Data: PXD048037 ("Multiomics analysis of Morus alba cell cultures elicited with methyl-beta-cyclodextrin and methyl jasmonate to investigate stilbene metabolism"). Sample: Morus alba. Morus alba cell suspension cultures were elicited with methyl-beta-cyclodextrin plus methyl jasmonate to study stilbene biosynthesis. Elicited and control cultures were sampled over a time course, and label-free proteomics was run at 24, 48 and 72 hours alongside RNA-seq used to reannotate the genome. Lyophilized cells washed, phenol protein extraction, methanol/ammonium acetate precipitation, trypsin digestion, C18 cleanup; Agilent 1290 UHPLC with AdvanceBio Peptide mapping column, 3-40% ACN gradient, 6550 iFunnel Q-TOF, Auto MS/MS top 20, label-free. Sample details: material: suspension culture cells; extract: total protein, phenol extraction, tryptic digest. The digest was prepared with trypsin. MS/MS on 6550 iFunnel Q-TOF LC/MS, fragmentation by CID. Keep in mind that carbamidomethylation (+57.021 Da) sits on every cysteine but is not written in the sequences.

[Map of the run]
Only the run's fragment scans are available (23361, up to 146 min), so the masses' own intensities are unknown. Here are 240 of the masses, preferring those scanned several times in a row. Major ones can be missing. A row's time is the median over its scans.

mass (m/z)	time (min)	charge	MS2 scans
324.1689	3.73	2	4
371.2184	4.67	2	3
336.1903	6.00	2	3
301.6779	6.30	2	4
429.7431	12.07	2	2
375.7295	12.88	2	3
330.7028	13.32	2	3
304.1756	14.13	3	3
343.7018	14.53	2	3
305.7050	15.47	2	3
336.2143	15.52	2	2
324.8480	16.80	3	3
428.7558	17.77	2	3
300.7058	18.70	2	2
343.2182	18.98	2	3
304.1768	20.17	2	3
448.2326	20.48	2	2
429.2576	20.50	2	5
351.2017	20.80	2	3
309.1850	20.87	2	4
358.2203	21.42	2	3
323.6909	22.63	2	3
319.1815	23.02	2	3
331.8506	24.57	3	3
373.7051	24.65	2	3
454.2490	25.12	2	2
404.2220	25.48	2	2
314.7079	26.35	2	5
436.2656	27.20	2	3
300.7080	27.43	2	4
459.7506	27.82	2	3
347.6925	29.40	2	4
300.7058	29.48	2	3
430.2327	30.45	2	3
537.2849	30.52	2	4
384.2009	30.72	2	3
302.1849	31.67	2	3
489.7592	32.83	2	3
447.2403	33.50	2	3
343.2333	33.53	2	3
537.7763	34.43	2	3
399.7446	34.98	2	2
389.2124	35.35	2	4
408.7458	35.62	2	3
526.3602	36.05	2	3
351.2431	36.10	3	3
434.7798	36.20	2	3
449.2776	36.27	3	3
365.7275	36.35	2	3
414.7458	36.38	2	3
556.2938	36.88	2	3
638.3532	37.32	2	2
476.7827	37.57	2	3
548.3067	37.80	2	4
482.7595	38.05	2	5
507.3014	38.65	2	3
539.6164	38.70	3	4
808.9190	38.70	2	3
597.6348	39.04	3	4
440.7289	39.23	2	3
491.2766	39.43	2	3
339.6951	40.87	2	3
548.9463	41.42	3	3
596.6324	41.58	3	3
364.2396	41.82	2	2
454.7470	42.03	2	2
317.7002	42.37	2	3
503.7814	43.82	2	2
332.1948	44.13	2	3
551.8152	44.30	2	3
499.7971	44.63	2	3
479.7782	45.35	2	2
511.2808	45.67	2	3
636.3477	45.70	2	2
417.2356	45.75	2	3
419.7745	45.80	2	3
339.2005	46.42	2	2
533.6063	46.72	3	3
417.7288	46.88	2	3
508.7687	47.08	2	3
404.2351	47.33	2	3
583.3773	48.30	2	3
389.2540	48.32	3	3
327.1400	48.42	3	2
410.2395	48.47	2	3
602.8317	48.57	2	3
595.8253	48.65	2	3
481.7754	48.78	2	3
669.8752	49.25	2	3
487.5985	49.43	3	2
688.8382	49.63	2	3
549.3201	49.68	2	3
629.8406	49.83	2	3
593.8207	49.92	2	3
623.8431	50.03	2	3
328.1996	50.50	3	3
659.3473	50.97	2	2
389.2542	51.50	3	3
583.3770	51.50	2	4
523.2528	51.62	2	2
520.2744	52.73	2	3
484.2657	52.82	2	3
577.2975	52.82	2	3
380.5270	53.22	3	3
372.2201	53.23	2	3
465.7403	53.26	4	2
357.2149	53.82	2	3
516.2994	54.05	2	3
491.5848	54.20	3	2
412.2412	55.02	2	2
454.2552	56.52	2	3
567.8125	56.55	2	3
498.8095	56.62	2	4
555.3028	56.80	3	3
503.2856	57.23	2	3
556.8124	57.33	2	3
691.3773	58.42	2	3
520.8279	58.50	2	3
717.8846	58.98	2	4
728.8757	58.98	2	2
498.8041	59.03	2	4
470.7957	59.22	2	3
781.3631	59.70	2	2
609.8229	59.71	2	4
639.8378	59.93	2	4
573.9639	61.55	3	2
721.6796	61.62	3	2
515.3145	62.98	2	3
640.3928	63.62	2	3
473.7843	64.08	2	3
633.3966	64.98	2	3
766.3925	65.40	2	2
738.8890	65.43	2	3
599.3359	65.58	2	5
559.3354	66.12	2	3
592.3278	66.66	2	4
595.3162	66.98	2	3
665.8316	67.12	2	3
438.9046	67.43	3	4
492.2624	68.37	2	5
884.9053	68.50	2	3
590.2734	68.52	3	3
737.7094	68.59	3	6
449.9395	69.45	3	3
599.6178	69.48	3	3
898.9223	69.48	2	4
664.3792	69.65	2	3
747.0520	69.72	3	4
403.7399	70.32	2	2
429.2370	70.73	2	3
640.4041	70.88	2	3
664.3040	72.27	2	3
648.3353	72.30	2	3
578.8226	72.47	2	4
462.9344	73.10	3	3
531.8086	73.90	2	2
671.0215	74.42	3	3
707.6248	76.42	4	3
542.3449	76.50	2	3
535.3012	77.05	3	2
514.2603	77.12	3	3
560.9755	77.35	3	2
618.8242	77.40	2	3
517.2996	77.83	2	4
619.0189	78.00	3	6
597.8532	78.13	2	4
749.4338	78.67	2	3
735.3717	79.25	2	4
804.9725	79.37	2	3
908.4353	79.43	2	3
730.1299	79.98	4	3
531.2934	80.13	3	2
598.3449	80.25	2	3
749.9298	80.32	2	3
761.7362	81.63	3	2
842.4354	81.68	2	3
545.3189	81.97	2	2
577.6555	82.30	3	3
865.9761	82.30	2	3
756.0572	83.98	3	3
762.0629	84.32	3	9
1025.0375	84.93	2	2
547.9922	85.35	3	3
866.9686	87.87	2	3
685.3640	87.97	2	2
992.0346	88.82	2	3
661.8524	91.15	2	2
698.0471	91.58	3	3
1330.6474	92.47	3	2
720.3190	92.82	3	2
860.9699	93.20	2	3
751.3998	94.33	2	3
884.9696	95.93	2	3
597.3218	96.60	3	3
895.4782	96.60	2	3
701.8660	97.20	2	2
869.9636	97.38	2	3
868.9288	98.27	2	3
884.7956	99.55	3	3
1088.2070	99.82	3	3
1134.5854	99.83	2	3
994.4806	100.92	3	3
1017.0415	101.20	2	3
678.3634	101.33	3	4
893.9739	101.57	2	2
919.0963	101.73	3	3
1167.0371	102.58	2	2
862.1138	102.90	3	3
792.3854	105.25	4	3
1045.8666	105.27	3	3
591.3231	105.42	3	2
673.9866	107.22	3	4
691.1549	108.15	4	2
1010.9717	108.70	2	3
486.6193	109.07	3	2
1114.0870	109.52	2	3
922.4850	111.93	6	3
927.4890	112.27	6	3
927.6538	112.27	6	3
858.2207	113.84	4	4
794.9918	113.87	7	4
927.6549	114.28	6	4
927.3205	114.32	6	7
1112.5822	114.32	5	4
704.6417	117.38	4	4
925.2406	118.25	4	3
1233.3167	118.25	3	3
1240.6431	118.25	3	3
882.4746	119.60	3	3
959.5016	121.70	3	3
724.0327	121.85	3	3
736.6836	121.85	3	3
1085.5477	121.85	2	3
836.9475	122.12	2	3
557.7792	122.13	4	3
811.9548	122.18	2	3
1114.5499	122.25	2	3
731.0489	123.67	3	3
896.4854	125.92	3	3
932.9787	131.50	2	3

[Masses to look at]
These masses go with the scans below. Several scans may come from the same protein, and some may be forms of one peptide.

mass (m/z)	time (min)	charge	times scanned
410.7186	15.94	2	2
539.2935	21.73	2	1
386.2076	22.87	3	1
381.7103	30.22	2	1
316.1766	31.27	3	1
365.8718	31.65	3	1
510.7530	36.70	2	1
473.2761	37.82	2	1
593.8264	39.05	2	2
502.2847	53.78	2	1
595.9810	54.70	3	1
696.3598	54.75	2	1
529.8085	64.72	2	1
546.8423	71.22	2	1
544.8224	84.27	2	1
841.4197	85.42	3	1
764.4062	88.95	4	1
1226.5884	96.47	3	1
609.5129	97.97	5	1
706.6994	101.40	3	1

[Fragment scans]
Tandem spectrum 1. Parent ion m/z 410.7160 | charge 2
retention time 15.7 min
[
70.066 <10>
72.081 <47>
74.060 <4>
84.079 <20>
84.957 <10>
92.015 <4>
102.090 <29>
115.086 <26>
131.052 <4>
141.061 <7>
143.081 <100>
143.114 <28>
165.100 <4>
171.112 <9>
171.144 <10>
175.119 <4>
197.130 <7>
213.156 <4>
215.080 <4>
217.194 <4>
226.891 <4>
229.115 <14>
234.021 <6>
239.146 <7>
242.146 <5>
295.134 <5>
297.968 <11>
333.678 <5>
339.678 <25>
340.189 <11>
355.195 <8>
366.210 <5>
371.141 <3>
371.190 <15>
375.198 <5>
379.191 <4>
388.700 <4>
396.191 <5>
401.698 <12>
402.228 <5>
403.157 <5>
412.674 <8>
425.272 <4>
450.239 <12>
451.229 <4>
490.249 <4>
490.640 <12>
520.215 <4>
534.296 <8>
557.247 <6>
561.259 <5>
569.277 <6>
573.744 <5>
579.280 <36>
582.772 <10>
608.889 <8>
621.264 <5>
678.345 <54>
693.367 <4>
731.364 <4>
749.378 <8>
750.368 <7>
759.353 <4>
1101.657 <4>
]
Explained peaks: 450.239 [y4]; 579.280 [y5 +E]; 678.345 [y6 +V]; 339.678 [y6^2]; 749.378 [y7 +A]; 375.198 [y7^2]; 143.081 [b2 +AA]; 242.146 [b3 +V]; 371.190 [b4 +E]; 731.364 [y7-H2O]; 115.086 [a2]; 171.112 [int. AV]; 72.081 [immonium V]; 74.060 [immonium T]; 84.079 [immonium K-NH3]
Plausible peptides:
* AAVEAMTK - 0.90
From: fructose-bisphosphate aldolase (L484_022958, W9RFS1, Morus notabilis)

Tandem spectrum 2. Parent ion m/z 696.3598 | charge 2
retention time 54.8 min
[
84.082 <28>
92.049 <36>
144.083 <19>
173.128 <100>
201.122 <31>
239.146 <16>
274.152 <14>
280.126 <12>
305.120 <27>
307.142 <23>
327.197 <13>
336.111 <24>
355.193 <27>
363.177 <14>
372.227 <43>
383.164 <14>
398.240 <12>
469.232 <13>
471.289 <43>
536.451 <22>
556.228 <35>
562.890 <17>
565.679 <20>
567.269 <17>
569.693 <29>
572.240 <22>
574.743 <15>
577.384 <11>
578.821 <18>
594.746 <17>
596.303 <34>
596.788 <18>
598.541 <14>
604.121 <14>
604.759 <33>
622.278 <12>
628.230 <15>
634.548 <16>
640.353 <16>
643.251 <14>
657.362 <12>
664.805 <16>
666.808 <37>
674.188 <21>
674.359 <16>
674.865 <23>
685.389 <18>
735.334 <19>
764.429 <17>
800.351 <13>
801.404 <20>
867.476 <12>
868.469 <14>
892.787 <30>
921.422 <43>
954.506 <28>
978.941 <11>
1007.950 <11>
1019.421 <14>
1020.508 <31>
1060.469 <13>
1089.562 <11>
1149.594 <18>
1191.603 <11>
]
Explained peaks: 307.142 [y2 +CK]; 735.334 [y6]; 921.422 [y7 +W]; 1020.508 [y8 +V]; 1191.603 [y9 +K[Carbamyl]]; 596.303 [y9^2]; 201.122 [b2 +TV]; 372.227 [b3 +K[Carbamyl]]; 471.289 [b4 +V]; 657.362 [b5 +W]; 355.193 [b3-NH3]; 640.353 [b5-NH3]; 867.476 [b7-NH3]; 954.506 [b8-NH3]; 173.128 [a2]; 84.082 [immonium K-NH3]
Plausible peptides:
* TVK[Carbamyl]VWNLSNCK - 0.90
From: RACK1-like protein (A0A192GQJ1, Morus notabilis)

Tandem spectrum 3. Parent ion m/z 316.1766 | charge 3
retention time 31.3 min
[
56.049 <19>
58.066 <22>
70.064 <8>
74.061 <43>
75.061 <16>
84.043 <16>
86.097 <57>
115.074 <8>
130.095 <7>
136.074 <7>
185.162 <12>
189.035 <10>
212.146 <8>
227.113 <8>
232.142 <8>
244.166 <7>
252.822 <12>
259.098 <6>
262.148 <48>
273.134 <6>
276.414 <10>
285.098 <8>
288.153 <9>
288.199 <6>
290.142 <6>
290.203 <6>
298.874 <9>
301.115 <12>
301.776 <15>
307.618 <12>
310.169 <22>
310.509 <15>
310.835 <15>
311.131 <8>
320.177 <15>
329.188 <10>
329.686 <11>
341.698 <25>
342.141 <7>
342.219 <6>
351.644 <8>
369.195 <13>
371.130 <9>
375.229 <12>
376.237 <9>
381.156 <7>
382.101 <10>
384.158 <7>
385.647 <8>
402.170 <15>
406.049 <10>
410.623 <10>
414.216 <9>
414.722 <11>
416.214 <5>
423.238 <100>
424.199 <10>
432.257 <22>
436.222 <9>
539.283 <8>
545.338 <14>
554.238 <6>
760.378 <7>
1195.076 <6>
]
Explained peaks: 262.148 [y2 +SR]; 375.229 [y3 +I]; 432.257 [y4 +G]; 545.338 [y5 +L]; 341.698 [y6^2 +H]; 423.238 [y7^2 +Y]; 402.170 [b3 +TYH]; 414.722 [y7-NH3^2]; 384.158 [b3-H2O]; 74.061 [a1]; 310.169 [precursor-H2O^3]; 86.097 [immonium L/I]; 136.074 [immonium Y]
Plausible peptides:
* TYHLGISR - 0.99
From: uracil phosphoribosyltransferase (L484_016969, W9QG49, Morus notabilis)

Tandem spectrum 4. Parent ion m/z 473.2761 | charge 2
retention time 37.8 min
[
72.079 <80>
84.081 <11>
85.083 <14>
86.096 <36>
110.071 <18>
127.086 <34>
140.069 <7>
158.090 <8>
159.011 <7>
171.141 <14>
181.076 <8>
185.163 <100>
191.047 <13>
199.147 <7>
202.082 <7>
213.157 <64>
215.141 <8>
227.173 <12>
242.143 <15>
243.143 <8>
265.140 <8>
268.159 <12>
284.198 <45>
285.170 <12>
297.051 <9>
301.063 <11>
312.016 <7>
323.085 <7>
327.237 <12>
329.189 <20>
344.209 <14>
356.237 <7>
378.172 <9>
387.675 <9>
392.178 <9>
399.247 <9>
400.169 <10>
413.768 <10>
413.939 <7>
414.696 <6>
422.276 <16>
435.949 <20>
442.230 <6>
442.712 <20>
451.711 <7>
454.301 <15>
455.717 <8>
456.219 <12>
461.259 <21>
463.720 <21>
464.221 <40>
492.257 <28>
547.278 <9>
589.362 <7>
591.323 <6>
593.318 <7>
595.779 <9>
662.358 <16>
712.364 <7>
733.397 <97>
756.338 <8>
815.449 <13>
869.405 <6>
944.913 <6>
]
Explained peaks: 329.189 [y3 +GPR]; 492.257 [y4 +Y]; 591.323 [y5 +V]; 662.358 [y6 +A]; 733.397 [y7 +A]; 213.157 [b2 +VI]; 284.198 [b3 +A]; 454.301 [b5 +AV]; 158.090 [y1-NH3]; 185.163 [a2]; 72.079 [immonium V]; 86.096 [immonium L/I]
Plausible peptides:
* VIAAVYGPR - 0.90
From: Exosome complex component (L484_003063, W9SRI6, Morus notabilis)

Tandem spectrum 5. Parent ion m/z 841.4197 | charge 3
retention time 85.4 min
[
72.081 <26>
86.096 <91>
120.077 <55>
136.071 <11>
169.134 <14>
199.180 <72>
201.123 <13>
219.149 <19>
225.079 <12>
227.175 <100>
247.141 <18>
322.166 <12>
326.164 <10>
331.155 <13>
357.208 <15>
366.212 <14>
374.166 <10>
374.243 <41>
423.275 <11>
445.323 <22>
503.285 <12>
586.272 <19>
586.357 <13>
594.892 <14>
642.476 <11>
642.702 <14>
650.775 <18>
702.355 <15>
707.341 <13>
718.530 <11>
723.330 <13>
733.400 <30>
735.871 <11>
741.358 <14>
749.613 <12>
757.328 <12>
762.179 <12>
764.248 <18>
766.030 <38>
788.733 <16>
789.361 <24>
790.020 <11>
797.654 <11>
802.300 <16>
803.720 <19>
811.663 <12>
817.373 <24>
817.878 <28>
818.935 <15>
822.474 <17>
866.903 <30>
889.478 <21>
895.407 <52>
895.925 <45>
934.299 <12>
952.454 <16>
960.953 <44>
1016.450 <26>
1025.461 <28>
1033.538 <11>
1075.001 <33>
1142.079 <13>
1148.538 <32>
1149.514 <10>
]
Explained peaks: 707.341 [y13^2]; 817.373 [y15^2 +GY]; 866.903 [y16^2 +V]; 960.953 [y18^2 +MG]; 1025.461 [y19^2 +E]; 1075.001 [y20^2 +V]; 1148.538 [y21^2 +F]; 803.720 [y22^3 +L]; 227.175 [b2 +LL]; 374.243 [b3 +F]; 733.400 [b6 +VEM]; 889.478 [b8 +GV]; 895.407 [b16^2]; 1016.450 [y19-H2O^2]; 199.180 [a2]; 72.081 [immonium V]; 86.096 [immonium L/I]; 817.878 [y15^2 13C]
Plausible peptides:
* LLFVEMGVGYDQHGQDITAAAMR - 0.90
From: Uncharacterized protein (L484_000915, W9S1Z0, Morus notabilis)

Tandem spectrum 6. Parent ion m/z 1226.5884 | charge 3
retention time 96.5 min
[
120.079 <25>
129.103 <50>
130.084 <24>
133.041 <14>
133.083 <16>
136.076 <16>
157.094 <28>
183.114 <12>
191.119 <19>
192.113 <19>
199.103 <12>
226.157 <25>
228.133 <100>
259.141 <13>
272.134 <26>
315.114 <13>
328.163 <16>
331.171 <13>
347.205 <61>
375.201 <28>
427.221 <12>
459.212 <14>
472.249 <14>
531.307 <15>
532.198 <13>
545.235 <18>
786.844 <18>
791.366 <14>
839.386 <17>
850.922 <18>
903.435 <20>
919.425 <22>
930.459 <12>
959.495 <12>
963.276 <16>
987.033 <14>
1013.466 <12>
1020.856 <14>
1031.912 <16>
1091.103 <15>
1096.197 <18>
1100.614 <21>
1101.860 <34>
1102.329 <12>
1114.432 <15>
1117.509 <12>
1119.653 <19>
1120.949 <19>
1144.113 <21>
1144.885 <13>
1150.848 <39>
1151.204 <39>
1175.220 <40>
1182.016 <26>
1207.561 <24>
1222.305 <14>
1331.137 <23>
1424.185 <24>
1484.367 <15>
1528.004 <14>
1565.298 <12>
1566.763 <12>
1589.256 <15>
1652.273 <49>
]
Explained peaks: 531.307 [y5]; 850.922 [y16^2]; 1652.273 [y30^2]; 157.094 [b2 +GV]; 228.133 [b3 +A]; 375.201 [b4 +F]; 472.249 [b5 +P]; 919.425 [b9]; 130.084 [y1-NH3]; 1207.561 [y22-H2O^2]; 129.103 [a2]; 347.205 [a4]; 545.235 [int. PTCVS]; 120.079 [immonium F]; 133.041 [immonium C(cam)]
Plausible peptides:
* GVAFPTCVSVNNTVCHFSPLASD[Methyl]ESVLEDGDIVK - 0.10
* GVAFPTCVSVNNTVCHFSPLASDESVLED[Methyl]GDIVK - 0.10
* GVAFPTCVSVNNTVCHFSPLASDESVLE[Methyl]DGDIVK - 0.10
* GVAFPTCVSVNNTVCHFSPLASDE[Methyl]SVLEDGDIVK - 0.10
Positional isomers that this scan does not fully resolve.
From: ERBB-3 BINDING PROTEIN 1 (L484_012024, W9R290, Morus notabilis), if the peptide is right

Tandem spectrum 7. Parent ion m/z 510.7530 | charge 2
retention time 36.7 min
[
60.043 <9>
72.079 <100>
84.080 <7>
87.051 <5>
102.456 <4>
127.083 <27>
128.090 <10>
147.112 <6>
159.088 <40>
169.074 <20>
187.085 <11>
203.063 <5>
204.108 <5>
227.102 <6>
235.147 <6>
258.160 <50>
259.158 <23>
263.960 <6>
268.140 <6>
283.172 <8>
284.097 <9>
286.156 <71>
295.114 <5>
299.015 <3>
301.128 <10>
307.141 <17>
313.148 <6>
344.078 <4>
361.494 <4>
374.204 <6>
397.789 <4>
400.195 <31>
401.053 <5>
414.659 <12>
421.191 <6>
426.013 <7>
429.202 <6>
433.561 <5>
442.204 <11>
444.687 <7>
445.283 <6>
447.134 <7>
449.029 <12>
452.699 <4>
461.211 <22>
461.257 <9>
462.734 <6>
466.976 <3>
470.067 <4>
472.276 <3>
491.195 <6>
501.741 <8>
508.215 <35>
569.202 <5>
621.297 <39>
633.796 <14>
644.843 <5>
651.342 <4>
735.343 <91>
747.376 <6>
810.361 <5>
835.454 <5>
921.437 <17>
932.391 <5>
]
Compared with scan 2, this peptide measures about 371.21 Da lighter. The peaks in common include scan 2's y2, y6 and y7. Moved by the same mass: scan 2's b5 to 286.156 (b2 here).
Explained peaks: 147.112 [y1 +K]; 307.141 [y2 +C]; 421.191 [y3 +N]; 508.215 [y4 +S]; 621.297 [y5 +L]; 735.343 [y6 +N]; 921.437 [y7 +W]; 461.211 [y7^2]; 286.156 [b2 +VW]; 400.195 [b3 +N]; 491.195 [y4-NH3]; 452.699 [y7-NH3^2]; 268.140 [b2-H2O]; 258.160 [a2]; 501.741 [precursor-H2O^2]; 301.128 [int. WN]; 72.079 [immonium V]; 84.080 [immonium K-NH3]; 159.088 [immonium W]
Plausible peptides:
* VWNLSNCK - 0.99
From: RACK1-like protein (A0A192GQJ1, Morus notabilis)

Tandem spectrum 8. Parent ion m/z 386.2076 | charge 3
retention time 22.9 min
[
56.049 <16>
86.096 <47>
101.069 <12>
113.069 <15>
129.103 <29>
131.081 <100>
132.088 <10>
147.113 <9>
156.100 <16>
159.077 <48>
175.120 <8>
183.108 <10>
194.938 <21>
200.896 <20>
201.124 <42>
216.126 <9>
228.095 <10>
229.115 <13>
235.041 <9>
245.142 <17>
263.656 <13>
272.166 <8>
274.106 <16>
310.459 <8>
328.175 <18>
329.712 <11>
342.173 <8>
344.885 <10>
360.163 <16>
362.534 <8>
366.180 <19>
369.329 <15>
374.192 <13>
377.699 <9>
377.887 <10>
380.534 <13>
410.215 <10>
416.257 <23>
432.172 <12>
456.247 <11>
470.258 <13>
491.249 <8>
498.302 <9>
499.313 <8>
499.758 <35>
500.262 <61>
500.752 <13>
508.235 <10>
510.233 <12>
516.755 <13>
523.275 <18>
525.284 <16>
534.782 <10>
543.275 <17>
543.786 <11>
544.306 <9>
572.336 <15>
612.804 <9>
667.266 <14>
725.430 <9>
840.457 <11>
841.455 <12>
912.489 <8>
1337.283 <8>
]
Explained peaks: 147.113 [y1 +K]; 498.302 [y4 +LTH]; 725.430 [y6 +LN]; 840.457 [y7 +D]; 456.247 [y8^2 +A]; 159.077 [b2 +AS]; 432.172 [b5 +SAD]; 129.103 [y1-H2O]; 491.249 [y9-NH3^2]; 228.095 [b3-H2O]; 131.081 [a2]; 86.096 [immonium L/I]
Plausible peptides:
* ASSADLNLTHK - 0.90
From: Ureidoglycolate hydrolase (L484_016363, W9QEA9, Morus notabilis)

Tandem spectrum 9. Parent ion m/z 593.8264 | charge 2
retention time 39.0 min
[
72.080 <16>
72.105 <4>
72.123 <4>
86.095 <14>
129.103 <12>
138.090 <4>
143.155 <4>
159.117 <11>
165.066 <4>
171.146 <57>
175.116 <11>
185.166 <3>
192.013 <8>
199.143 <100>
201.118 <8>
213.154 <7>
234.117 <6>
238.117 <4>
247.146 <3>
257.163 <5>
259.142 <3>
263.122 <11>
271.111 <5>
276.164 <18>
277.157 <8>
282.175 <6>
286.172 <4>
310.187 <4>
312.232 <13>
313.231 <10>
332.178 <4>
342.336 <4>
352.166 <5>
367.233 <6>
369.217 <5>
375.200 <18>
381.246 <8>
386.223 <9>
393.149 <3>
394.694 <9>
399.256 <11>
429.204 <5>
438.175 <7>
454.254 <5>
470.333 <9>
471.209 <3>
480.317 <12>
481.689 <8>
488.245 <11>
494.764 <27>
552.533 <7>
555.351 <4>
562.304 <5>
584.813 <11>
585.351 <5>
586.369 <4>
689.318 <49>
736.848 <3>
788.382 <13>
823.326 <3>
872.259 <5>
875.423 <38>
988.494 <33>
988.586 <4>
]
Explained peaks: 175.116 [y1 +R]; 276.164 [y2 +T]; 488.245 [y4 +PD]; 689.318 [y6 +SN]; 788.382 [y7 +V]; 394.694 [y7^2]; 875.423 [y8 +S]; 988.494 [y9 +L]; 494.764 [y9^2]; 199.143 [b2 +VV]; 312.232 [b3 +L]; 399.256 [b4 +S]; 585.351 [b6 +VS]; 259.142 [y2-NH3]; 471.209 [y4-NH3]; 429.204 [y8-H2O^2]; 381.246 [b4-H2O]; 480.317 [b5-H2O]; 171.146 [a2]; 584.813 [precursor-H2O^2]; 72.080 [immonium V]; 86.095 [immonium L/I]
Plausible peptides:
* VVLSVSNPDTR - 0.99
From: ERBB-3 BINDING PROTEIN 1 (L484_012024, W9R290, Morus notabilis)

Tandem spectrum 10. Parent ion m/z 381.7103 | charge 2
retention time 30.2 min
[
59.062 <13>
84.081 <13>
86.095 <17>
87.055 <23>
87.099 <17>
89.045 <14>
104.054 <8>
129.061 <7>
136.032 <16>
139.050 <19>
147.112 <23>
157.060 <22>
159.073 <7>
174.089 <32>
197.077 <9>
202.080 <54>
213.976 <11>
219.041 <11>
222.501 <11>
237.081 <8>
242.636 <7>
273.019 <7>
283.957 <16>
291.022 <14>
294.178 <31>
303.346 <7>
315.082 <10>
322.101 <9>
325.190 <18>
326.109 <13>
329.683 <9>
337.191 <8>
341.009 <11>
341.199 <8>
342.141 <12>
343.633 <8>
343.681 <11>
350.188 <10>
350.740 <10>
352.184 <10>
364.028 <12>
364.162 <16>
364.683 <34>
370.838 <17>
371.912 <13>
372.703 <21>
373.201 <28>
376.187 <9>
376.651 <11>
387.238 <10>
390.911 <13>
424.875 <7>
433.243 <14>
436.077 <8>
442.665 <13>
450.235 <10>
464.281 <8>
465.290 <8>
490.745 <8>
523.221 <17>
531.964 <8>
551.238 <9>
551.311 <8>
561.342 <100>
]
Explained peaks: 147.112 [y1 +K]; 294.178 [y2 +F]; 464.281 [y4 +GL]; 561.342 [y5 +P]; 202.080 [b2 +NS]; 87.055 [a1]; 174.089 [a2]; 372.703 [precursor-H2O^2]; 373.201 [precursor-NH3^2]; 84.081 [immonium K-NH3]; 86.095 [immonium L/I]
Plausible peptides:
* NSPGLFK - 0.65
* SNPAVFK - 0.25
The fragments do not clearly separate these candidates.
From: Patellin-3 (L484_008304, W9RNQ0, Morus notabilis), if the peptide is right

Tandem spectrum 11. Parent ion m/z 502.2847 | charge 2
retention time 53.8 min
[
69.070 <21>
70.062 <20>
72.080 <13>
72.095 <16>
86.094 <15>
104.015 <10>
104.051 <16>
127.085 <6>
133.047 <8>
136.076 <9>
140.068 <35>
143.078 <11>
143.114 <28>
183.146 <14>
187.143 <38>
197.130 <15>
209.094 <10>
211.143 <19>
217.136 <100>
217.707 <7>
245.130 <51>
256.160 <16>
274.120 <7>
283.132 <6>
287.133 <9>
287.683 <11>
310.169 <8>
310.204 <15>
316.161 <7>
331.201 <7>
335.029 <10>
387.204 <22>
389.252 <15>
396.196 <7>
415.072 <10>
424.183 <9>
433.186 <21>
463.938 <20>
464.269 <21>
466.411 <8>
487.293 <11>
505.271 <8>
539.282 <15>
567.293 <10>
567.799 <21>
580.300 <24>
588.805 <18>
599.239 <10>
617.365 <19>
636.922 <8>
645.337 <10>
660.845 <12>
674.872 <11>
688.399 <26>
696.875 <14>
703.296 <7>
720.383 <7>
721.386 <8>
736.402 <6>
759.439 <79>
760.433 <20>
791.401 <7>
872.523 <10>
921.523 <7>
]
Explained peaks: 389.252 [y3 +TIR]; 617.365 [y5 +ID]; 688.399 [y6 +A]; 759.439 [y7 +A]; 872.523 [y8 +I]; 245.130 [b2 +MI]; 387.204 [b4 +AA]; 217.136 [a2]; 104.051 [immonium M]
Plausible peptides:
* MIAAIDTIR - 0.99
From: chorismate synthase (L484_013413, W9RAG6, Morus notabilis)

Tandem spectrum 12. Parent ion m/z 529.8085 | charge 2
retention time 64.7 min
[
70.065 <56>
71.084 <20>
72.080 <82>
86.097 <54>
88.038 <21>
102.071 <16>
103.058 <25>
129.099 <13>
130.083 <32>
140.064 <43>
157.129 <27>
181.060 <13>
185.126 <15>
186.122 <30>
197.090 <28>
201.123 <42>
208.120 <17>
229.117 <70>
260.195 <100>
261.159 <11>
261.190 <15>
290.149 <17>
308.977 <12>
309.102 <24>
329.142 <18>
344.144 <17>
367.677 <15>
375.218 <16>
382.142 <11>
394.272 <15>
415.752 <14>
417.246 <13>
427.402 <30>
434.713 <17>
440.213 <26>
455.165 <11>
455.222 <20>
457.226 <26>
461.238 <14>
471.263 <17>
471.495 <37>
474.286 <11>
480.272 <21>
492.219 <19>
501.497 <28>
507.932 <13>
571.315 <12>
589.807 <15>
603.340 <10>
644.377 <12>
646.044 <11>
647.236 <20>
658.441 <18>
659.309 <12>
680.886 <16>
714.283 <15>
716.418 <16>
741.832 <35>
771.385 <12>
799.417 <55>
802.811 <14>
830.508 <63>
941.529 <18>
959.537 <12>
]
Explained peaks: 260.195 [y2 +LK]; 375.218 [y3 +D]; 474.286 [y4 +V]; 415.752 [y7^2 +DLK]; 959.537 [y8 +E]; 480.272 [y8^2]; 229.117 [b2 +VE]; 344.144 [b3 +D]; 457.226 [b4 +L]; 799.417 [b7 +KVD]; 130.083 [y1-NH3]; 941.529 [y8-H2O]; 471.263 [y8-H2O^2]; 201.123 [a2]; 72.080 [immonium V]; 86.097 [immonium L/I]; 88.038 [immonium D]
Plausible peptides:
* VEDLKVDLK - 0.99
From: RACK1-like protein (A0A192GQJ1, Morus notabilis)

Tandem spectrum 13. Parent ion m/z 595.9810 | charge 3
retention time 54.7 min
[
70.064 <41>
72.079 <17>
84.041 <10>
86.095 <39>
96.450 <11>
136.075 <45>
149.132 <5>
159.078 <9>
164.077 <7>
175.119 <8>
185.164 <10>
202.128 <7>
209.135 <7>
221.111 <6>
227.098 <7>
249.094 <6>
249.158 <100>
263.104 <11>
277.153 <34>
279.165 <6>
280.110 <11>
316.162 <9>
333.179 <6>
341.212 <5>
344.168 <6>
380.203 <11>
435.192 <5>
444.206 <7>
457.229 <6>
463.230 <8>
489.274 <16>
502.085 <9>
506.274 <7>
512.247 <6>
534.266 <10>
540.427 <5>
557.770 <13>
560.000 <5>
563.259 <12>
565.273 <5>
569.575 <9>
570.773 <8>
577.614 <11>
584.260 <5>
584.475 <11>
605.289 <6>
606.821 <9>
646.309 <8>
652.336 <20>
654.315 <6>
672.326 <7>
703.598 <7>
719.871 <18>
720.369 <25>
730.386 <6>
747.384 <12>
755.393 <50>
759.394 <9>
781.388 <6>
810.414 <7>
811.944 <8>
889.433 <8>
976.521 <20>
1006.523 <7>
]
Explained peaks: 175.119 [y1 +R]; 489.274 [y5]; 652.336 [y6 +Y]; 976.521 [y9 +PVQ]; 606.821 [y11^2 +HV]; 719.871 [y13^2 +PE]; 755.393 [y14^2 +A]; 811.944 [y15^2 +I]; 277.153 [b2 +YI]; 810.414 [b7]; 1006.523 [b9 +PV]; 249.158 [a2]; 463.230 [int. PEHV]; 70.064 [immonium P]; 72.079 [immonium V]; 86.095 [immonium L/I]; 136.075 [immonium Y]; 720.369 [y13^2 13C]
Plausible peptides:
* YIAPEHVPVQYGGLSR - 0.99
From: Patellin-3 (L484_008304, W9RNQ0, Morus notabilis)

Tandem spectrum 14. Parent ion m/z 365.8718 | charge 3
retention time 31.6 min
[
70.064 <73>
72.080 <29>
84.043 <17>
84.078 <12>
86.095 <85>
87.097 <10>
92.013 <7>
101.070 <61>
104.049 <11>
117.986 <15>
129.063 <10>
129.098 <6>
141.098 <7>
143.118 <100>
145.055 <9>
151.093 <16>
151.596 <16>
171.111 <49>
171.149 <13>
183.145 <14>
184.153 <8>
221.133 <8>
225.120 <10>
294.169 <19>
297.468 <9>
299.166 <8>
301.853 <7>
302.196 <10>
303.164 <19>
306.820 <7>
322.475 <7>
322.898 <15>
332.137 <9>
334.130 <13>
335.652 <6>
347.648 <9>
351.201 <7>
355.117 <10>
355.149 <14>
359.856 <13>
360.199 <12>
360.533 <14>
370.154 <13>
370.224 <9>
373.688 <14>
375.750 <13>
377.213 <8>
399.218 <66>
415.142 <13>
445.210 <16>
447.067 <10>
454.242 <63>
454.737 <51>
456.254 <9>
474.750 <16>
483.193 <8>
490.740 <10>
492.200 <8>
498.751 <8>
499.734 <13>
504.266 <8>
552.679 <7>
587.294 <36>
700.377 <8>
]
Explained peaks: 456.254 [y4]; 587.294 [y5 +M]; 700.377 [y6 +L]; 399.218 [y7^2 +P]; 171.111 [b2 +GL]; 299.166 [b3 +Q]; 454.242 [y8-H2O^2]; 454.737 [y8-NH3^2]; 143.118 [a2]; 370.154 [int. MTH]; 70.064 [immonium P]; 84.043 [immonium Q-NH3]; 86.095 [immonium L/I]; 101.070 [immonium Q]; 87.097 [immonium L/I 13C]
Plausible peptides:
* GLQPLMTHAK - 0.98
From: Uncharacterized protein (L484_013084, W9RQ59, Morus notabilis)

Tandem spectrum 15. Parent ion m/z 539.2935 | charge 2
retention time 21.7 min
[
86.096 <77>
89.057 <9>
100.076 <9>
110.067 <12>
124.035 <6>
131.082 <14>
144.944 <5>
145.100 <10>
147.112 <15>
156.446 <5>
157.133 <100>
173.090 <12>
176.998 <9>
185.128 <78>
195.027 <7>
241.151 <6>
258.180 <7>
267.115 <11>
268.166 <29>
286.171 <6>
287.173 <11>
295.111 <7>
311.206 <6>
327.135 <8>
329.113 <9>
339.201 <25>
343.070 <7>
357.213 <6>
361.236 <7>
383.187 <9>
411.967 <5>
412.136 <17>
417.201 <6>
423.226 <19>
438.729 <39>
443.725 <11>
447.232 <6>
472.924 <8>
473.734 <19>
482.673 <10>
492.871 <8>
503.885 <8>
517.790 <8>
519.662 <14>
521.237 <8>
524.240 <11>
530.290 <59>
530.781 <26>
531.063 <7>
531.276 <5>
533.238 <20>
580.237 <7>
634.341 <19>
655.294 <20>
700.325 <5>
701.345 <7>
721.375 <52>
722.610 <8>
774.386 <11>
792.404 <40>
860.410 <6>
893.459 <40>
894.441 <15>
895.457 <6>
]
Explained peaks: 147.112 [y1 +K]; 634.341 [y6]; 721.375 [y7 +S]; 792.404 [y8 +A]; 893.459 [y9 +T]; 447.232 [y9^2]; 185.128 [b2 +LA]; 286.171 [b3 +T]; 357.213 [b4 +A]; 531.276 [b6 +SS]; 774.386 [y8-H2O]; 268.166 [b3-H2O]; 339.201 [b4-H2O]; 157.133 [a2]; 258.180 [a3]; 530.290 [precursor-H2O^2]; 530.781 [precursor-NH3^2]; 173.090 [int. AT]; 86.096 [immonium L/I]
Plausible peptides:
* LATASSDATIK - 0.99
From: Protein SEC13-like protein (L484_006848, W9R5V5, Morus notabilis)

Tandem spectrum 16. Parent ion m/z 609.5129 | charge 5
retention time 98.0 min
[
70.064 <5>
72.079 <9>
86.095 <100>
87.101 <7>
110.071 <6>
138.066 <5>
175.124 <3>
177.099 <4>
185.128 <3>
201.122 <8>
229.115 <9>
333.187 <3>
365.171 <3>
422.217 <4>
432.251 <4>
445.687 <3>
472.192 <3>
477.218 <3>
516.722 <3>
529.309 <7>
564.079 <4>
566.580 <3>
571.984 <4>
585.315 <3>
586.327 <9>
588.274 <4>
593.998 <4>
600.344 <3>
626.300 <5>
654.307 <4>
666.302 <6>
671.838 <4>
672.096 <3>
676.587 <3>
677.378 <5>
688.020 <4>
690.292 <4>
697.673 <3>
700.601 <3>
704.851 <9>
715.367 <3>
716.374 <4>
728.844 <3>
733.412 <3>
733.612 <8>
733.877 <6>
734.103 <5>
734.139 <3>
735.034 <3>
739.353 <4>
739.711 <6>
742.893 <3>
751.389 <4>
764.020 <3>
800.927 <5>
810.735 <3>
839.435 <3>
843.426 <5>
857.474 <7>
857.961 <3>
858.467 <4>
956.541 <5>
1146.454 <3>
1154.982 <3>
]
Explained peaks: 333.187 [y3 +TGR]; 432.251 [y4 +V]; 529.309 [y5 +P]; 586.327 [y6 +G]; 715.367 [y7 +E]; 843.426 [y8 +Q]; 422.217 [y8^2]; 751.389 [y14^2]; 800.927 [y15^2 +V]; 857.474 [y16^2 +I]; 571.984 [y16^3]; 739.711 [y21^3]; 229.115 [b2 +ID]; 1146.454 [b10]; 742.893 [y14-NH3^2]; 201.122 [a2]; 185.128 [int. IA]; 70.064 [immonium P]; 72.079 [immonium V]; 86.095 [immonium L/I]; 110.071 [immonium H]
Plausible peptides:
* IDMGCHIDGFIAIVAHTHVLQEGPVTGR - 0.90
From: ERBB-3 BINDING PROTEIN 1 (L484_012024, W9R290, Morus notabilis)

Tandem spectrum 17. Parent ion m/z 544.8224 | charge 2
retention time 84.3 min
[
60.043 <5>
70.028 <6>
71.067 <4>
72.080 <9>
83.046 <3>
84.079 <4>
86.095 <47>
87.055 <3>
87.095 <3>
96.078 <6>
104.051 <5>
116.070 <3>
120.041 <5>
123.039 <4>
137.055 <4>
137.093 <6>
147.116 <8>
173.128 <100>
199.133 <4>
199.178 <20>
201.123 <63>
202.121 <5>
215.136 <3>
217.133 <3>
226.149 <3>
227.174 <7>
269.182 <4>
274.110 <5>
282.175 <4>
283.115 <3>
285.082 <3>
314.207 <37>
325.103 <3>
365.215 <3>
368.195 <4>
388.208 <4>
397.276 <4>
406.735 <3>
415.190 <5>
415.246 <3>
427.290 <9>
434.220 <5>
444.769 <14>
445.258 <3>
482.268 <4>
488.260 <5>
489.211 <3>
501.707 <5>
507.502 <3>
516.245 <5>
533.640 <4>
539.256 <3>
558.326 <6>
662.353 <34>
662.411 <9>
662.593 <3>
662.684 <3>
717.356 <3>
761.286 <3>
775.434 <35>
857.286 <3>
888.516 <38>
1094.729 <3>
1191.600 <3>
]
Explained peaks: 662.353 [y5]; 775.434 [y6 +L]; 888.516 [y7 +I]; 201.123 [b2 +SI]; 314.207 [b3 +I]; 427.290 [b4 +L]; 173.128 [a2]; 227.174 [int. II]; 516.245 [int. WDLT]; 60.043 [immonium S]; 84.079 [immonium K-NH3]; 86.095 [immonium L/I]
Plausible peptides:
* SIILWDLTK - 0.90
From: RACK1-like protein (A0A192GQJ1, Morus notabilis)

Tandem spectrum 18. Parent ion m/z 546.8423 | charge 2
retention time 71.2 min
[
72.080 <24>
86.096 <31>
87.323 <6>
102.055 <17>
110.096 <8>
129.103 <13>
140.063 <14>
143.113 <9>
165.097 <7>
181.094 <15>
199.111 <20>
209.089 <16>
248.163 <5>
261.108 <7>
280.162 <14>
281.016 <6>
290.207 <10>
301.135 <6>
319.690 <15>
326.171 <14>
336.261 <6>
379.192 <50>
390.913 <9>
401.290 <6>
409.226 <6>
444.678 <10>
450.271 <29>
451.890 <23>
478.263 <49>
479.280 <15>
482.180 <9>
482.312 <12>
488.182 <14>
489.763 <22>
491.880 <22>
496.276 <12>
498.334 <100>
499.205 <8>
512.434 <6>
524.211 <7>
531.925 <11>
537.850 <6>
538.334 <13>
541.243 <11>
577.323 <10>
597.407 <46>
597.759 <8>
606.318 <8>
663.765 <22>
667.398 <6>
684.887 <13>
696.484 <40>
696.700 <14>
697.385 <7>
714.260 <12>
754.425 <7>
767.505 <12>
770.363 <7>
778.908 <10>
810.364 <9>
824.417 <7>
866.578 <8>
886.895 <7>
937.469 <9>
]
Explained peaks: 401.290 [y3 +ILR]; 498.334 [y4 +P]; 597.407 [y5 +V]; 696.484 [y6 +V]; 767.505 [y7 +A]; 866.578 [y8 +V]; 482.312 [y9^2 +P]; 326.171 [b3 +EPV]; 496.276 [b5 +AV]; 209.089 [b2-H2O]; 379.192 [b4-H2O]; 478.263 [b5-H2O]; 102.055 [a1]; 199.111 [a2]; 538.334 [precursor-NH3^2]; 72.080 [immonium V]; 86.096 [immonium L/I]
Plausible peptides:
* EPVAVVPILR - 0.99
From: uracil phosphoribosyltransferase (L484_016969, W9QG49, Morus notabilis)

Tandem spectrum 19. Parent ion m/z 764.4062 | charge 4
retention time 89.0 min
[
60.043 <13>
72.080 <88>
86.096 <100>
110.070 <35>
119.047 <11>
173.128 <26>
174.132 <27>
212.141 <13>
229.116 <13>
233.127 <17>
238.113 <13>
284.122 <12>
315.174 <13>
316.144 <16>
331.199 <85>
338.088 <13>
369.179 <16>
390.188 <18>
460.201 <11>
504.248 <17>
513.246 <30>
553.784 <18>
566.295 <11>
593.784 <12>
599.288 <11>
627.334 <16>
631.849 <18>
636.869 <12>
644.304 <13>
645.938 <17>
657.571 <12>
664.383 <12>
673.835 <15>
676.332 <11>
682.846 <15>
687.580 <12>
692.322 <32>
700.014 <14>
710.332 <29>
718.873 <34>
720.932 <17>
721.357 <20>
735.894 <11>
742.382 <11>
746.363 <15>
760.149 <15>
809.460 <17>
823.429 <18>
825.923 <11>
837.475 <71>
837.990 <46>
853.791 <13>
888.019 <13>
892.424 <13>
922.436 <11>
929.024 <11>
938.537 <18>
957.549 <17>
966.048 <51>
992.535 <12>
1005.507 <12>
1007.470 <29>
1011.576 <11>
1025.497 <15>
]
Explained peaks: -
Plausible peptides: no peptide assigned

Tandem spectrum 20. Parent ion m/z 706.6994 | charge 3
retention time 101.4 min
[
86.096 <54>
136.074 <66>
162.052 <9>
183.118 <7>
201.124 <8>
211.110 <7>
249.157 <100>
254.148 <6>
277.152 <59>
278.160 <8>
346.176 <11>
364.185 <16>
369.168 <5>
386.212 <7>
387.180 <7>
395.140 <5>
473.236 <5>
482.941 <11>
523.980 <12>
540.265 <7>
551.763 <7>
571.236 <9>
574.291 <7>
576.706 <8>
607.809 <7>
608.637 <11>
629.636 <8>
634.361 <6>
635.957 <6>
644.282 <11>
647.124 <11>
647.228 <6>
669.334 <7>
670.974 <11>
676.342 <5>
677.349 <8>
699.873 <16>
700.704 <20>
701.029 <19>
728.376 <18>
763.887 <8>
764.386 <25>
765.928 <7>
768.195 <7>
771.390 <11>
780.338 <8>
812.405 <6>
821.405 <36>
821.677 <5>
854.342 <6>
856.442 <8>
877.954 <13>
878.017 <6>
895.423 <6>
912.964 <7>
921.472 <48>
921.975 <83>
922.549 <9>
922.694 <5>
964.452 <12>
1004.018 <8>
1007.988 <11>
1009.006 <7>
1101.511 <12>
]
Explained peaks: 386.212 [y3 +PNR]; 473.236 [y4 +S]; 780.338 [y6 +CF]; 964.452 [y8 +AL]; 1101.511 [y9 +H]; 607.809 [y10^2 +I]; 699.873 [y12^2 +AI]; 728.376 [y13^2 +G]; 763.887 [y14^2 +A]; 821.405 [y15^2 +D]; 877.954 [y16^2 +L]; 921.472 [y17^2 +S]; 277.152 [b2 +LY]; 364.185 [b3 +S]; 812.405 [y15-H2O^2]; 912.964 [y17-NH3^2]; 346.176 [b3-H2O]; 574.291 [b5-H2O]; 249.157 [a2]; 700.704 [precursor-H2O^3]; 701.029 [precursor-NH3^3]; 86.096 [immonium L/I]; 136.074 [immonium Y]; 921.975 [y17^2 13C]
Plausible peptides:
* LYSLDAGAIIHALCFSPNR - 0.99
From: RACK1-like protein (A0A192GQJ1, Morus notabilis)

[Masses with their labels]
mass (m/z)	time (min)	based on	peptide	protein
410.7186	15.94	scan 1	AAVEAMTK	fructose-bisphosphate aldolase (W9RFS1)
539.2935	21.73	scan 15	LATASSDATIK	Protein SEC13-like protein (W9R5V5)
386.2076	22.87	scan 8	ASSADLNLTHK	Ureidoglycolate hydrolase (W9QEA9)
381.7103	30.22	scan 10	NSPGLFK (uncertain)	Patellin-3 (W9RNQ0), if the peptide is right
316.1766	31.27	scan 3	TYHLGISR	uracil phosphoribosyltransferase (W9QG49)
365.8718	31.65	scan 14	GLQPLMTHAK	Uncharacterized protein (W9RQ59)
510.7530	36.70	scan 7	VWNLSNCK	RACK1-like protein (A0A192GQJ1)
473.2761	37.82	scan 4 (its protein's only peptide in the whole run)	VIAAVYGPR	Exosome complex component (W9SRI6) (rests on one peptide)
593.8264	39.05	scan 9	VVLSVSNPDTR	ERBB-3 BINDING PROTEIN 1 (W9R290)
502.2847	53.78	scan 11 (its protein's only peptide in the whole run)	MIAAIDTIR	chorismate synthase (W9RAG6) (rests on one peptide)
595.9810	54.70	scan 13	YIAPEHVPVQYGGLSR	Patellin-3 (W9RNQ0)
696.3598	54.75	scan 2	TVK[Carbamyl]VWNLSNCK	RACK1-like protein (A0A192GQJ1)
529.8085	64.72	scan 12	VEDLKVDLK	RACK1-like protein (A0A192GQJ1)
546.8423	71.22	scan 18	EPVAVVPILR	uracil phosphoribosyltransferase (W9QG49)
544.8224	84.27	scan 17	SIILWDLTK	RACK1-like protein (A0A192GQJ1)
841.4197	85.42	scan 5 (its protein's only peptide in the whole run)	LLFVEMGVGYDQHGQDITAAAMR	Uncharacterized protein (W9S1Z0) (rests on one peptide)
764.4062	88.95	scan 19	no label	-
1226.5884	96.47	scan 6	GVAFPTCVSVNNTVCHFSPLASD[Methyl]ESVLEDGDIVK (only a guess)	ERBB-3 BINDING PROTEIN 1 (W9R290), if the peptide is right
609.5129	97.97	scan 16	IDMGCHIDGFIAIVAHTHVLQEGPVTGR	ERBB-3 BINDING PROTEIN 1 (W9R290)
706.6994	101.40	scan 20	LYSLDAGAIIHALCFSPNR	RACK1-like protein (A0A192GQJ1)

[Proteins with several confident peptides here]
- Scans 2, 7, 12, 17 and 20: 5 peptides of RACK1-like protein (A0A192GQJ1, Morus notabilis). These scans cover residues 40-48, 177-187, 231-249 and 271-279 of its 330 residues.
- Scans 3 and 18: 2 peptides of uracil phosphoribosyltransferase (L484_016969, W9QG49, Morus notabilis). These scans cover residues 151-160 and 178-185 of its 292 residues.
- Scans 9 and 16: 2 peptides of ERBB-3 BINDING PROTEIN 1 (L484_012024, W9R290, Morus notabilis). These scans cover residues 123-150 and 227-237 of its 424 residues. Scan 6 may belong here too.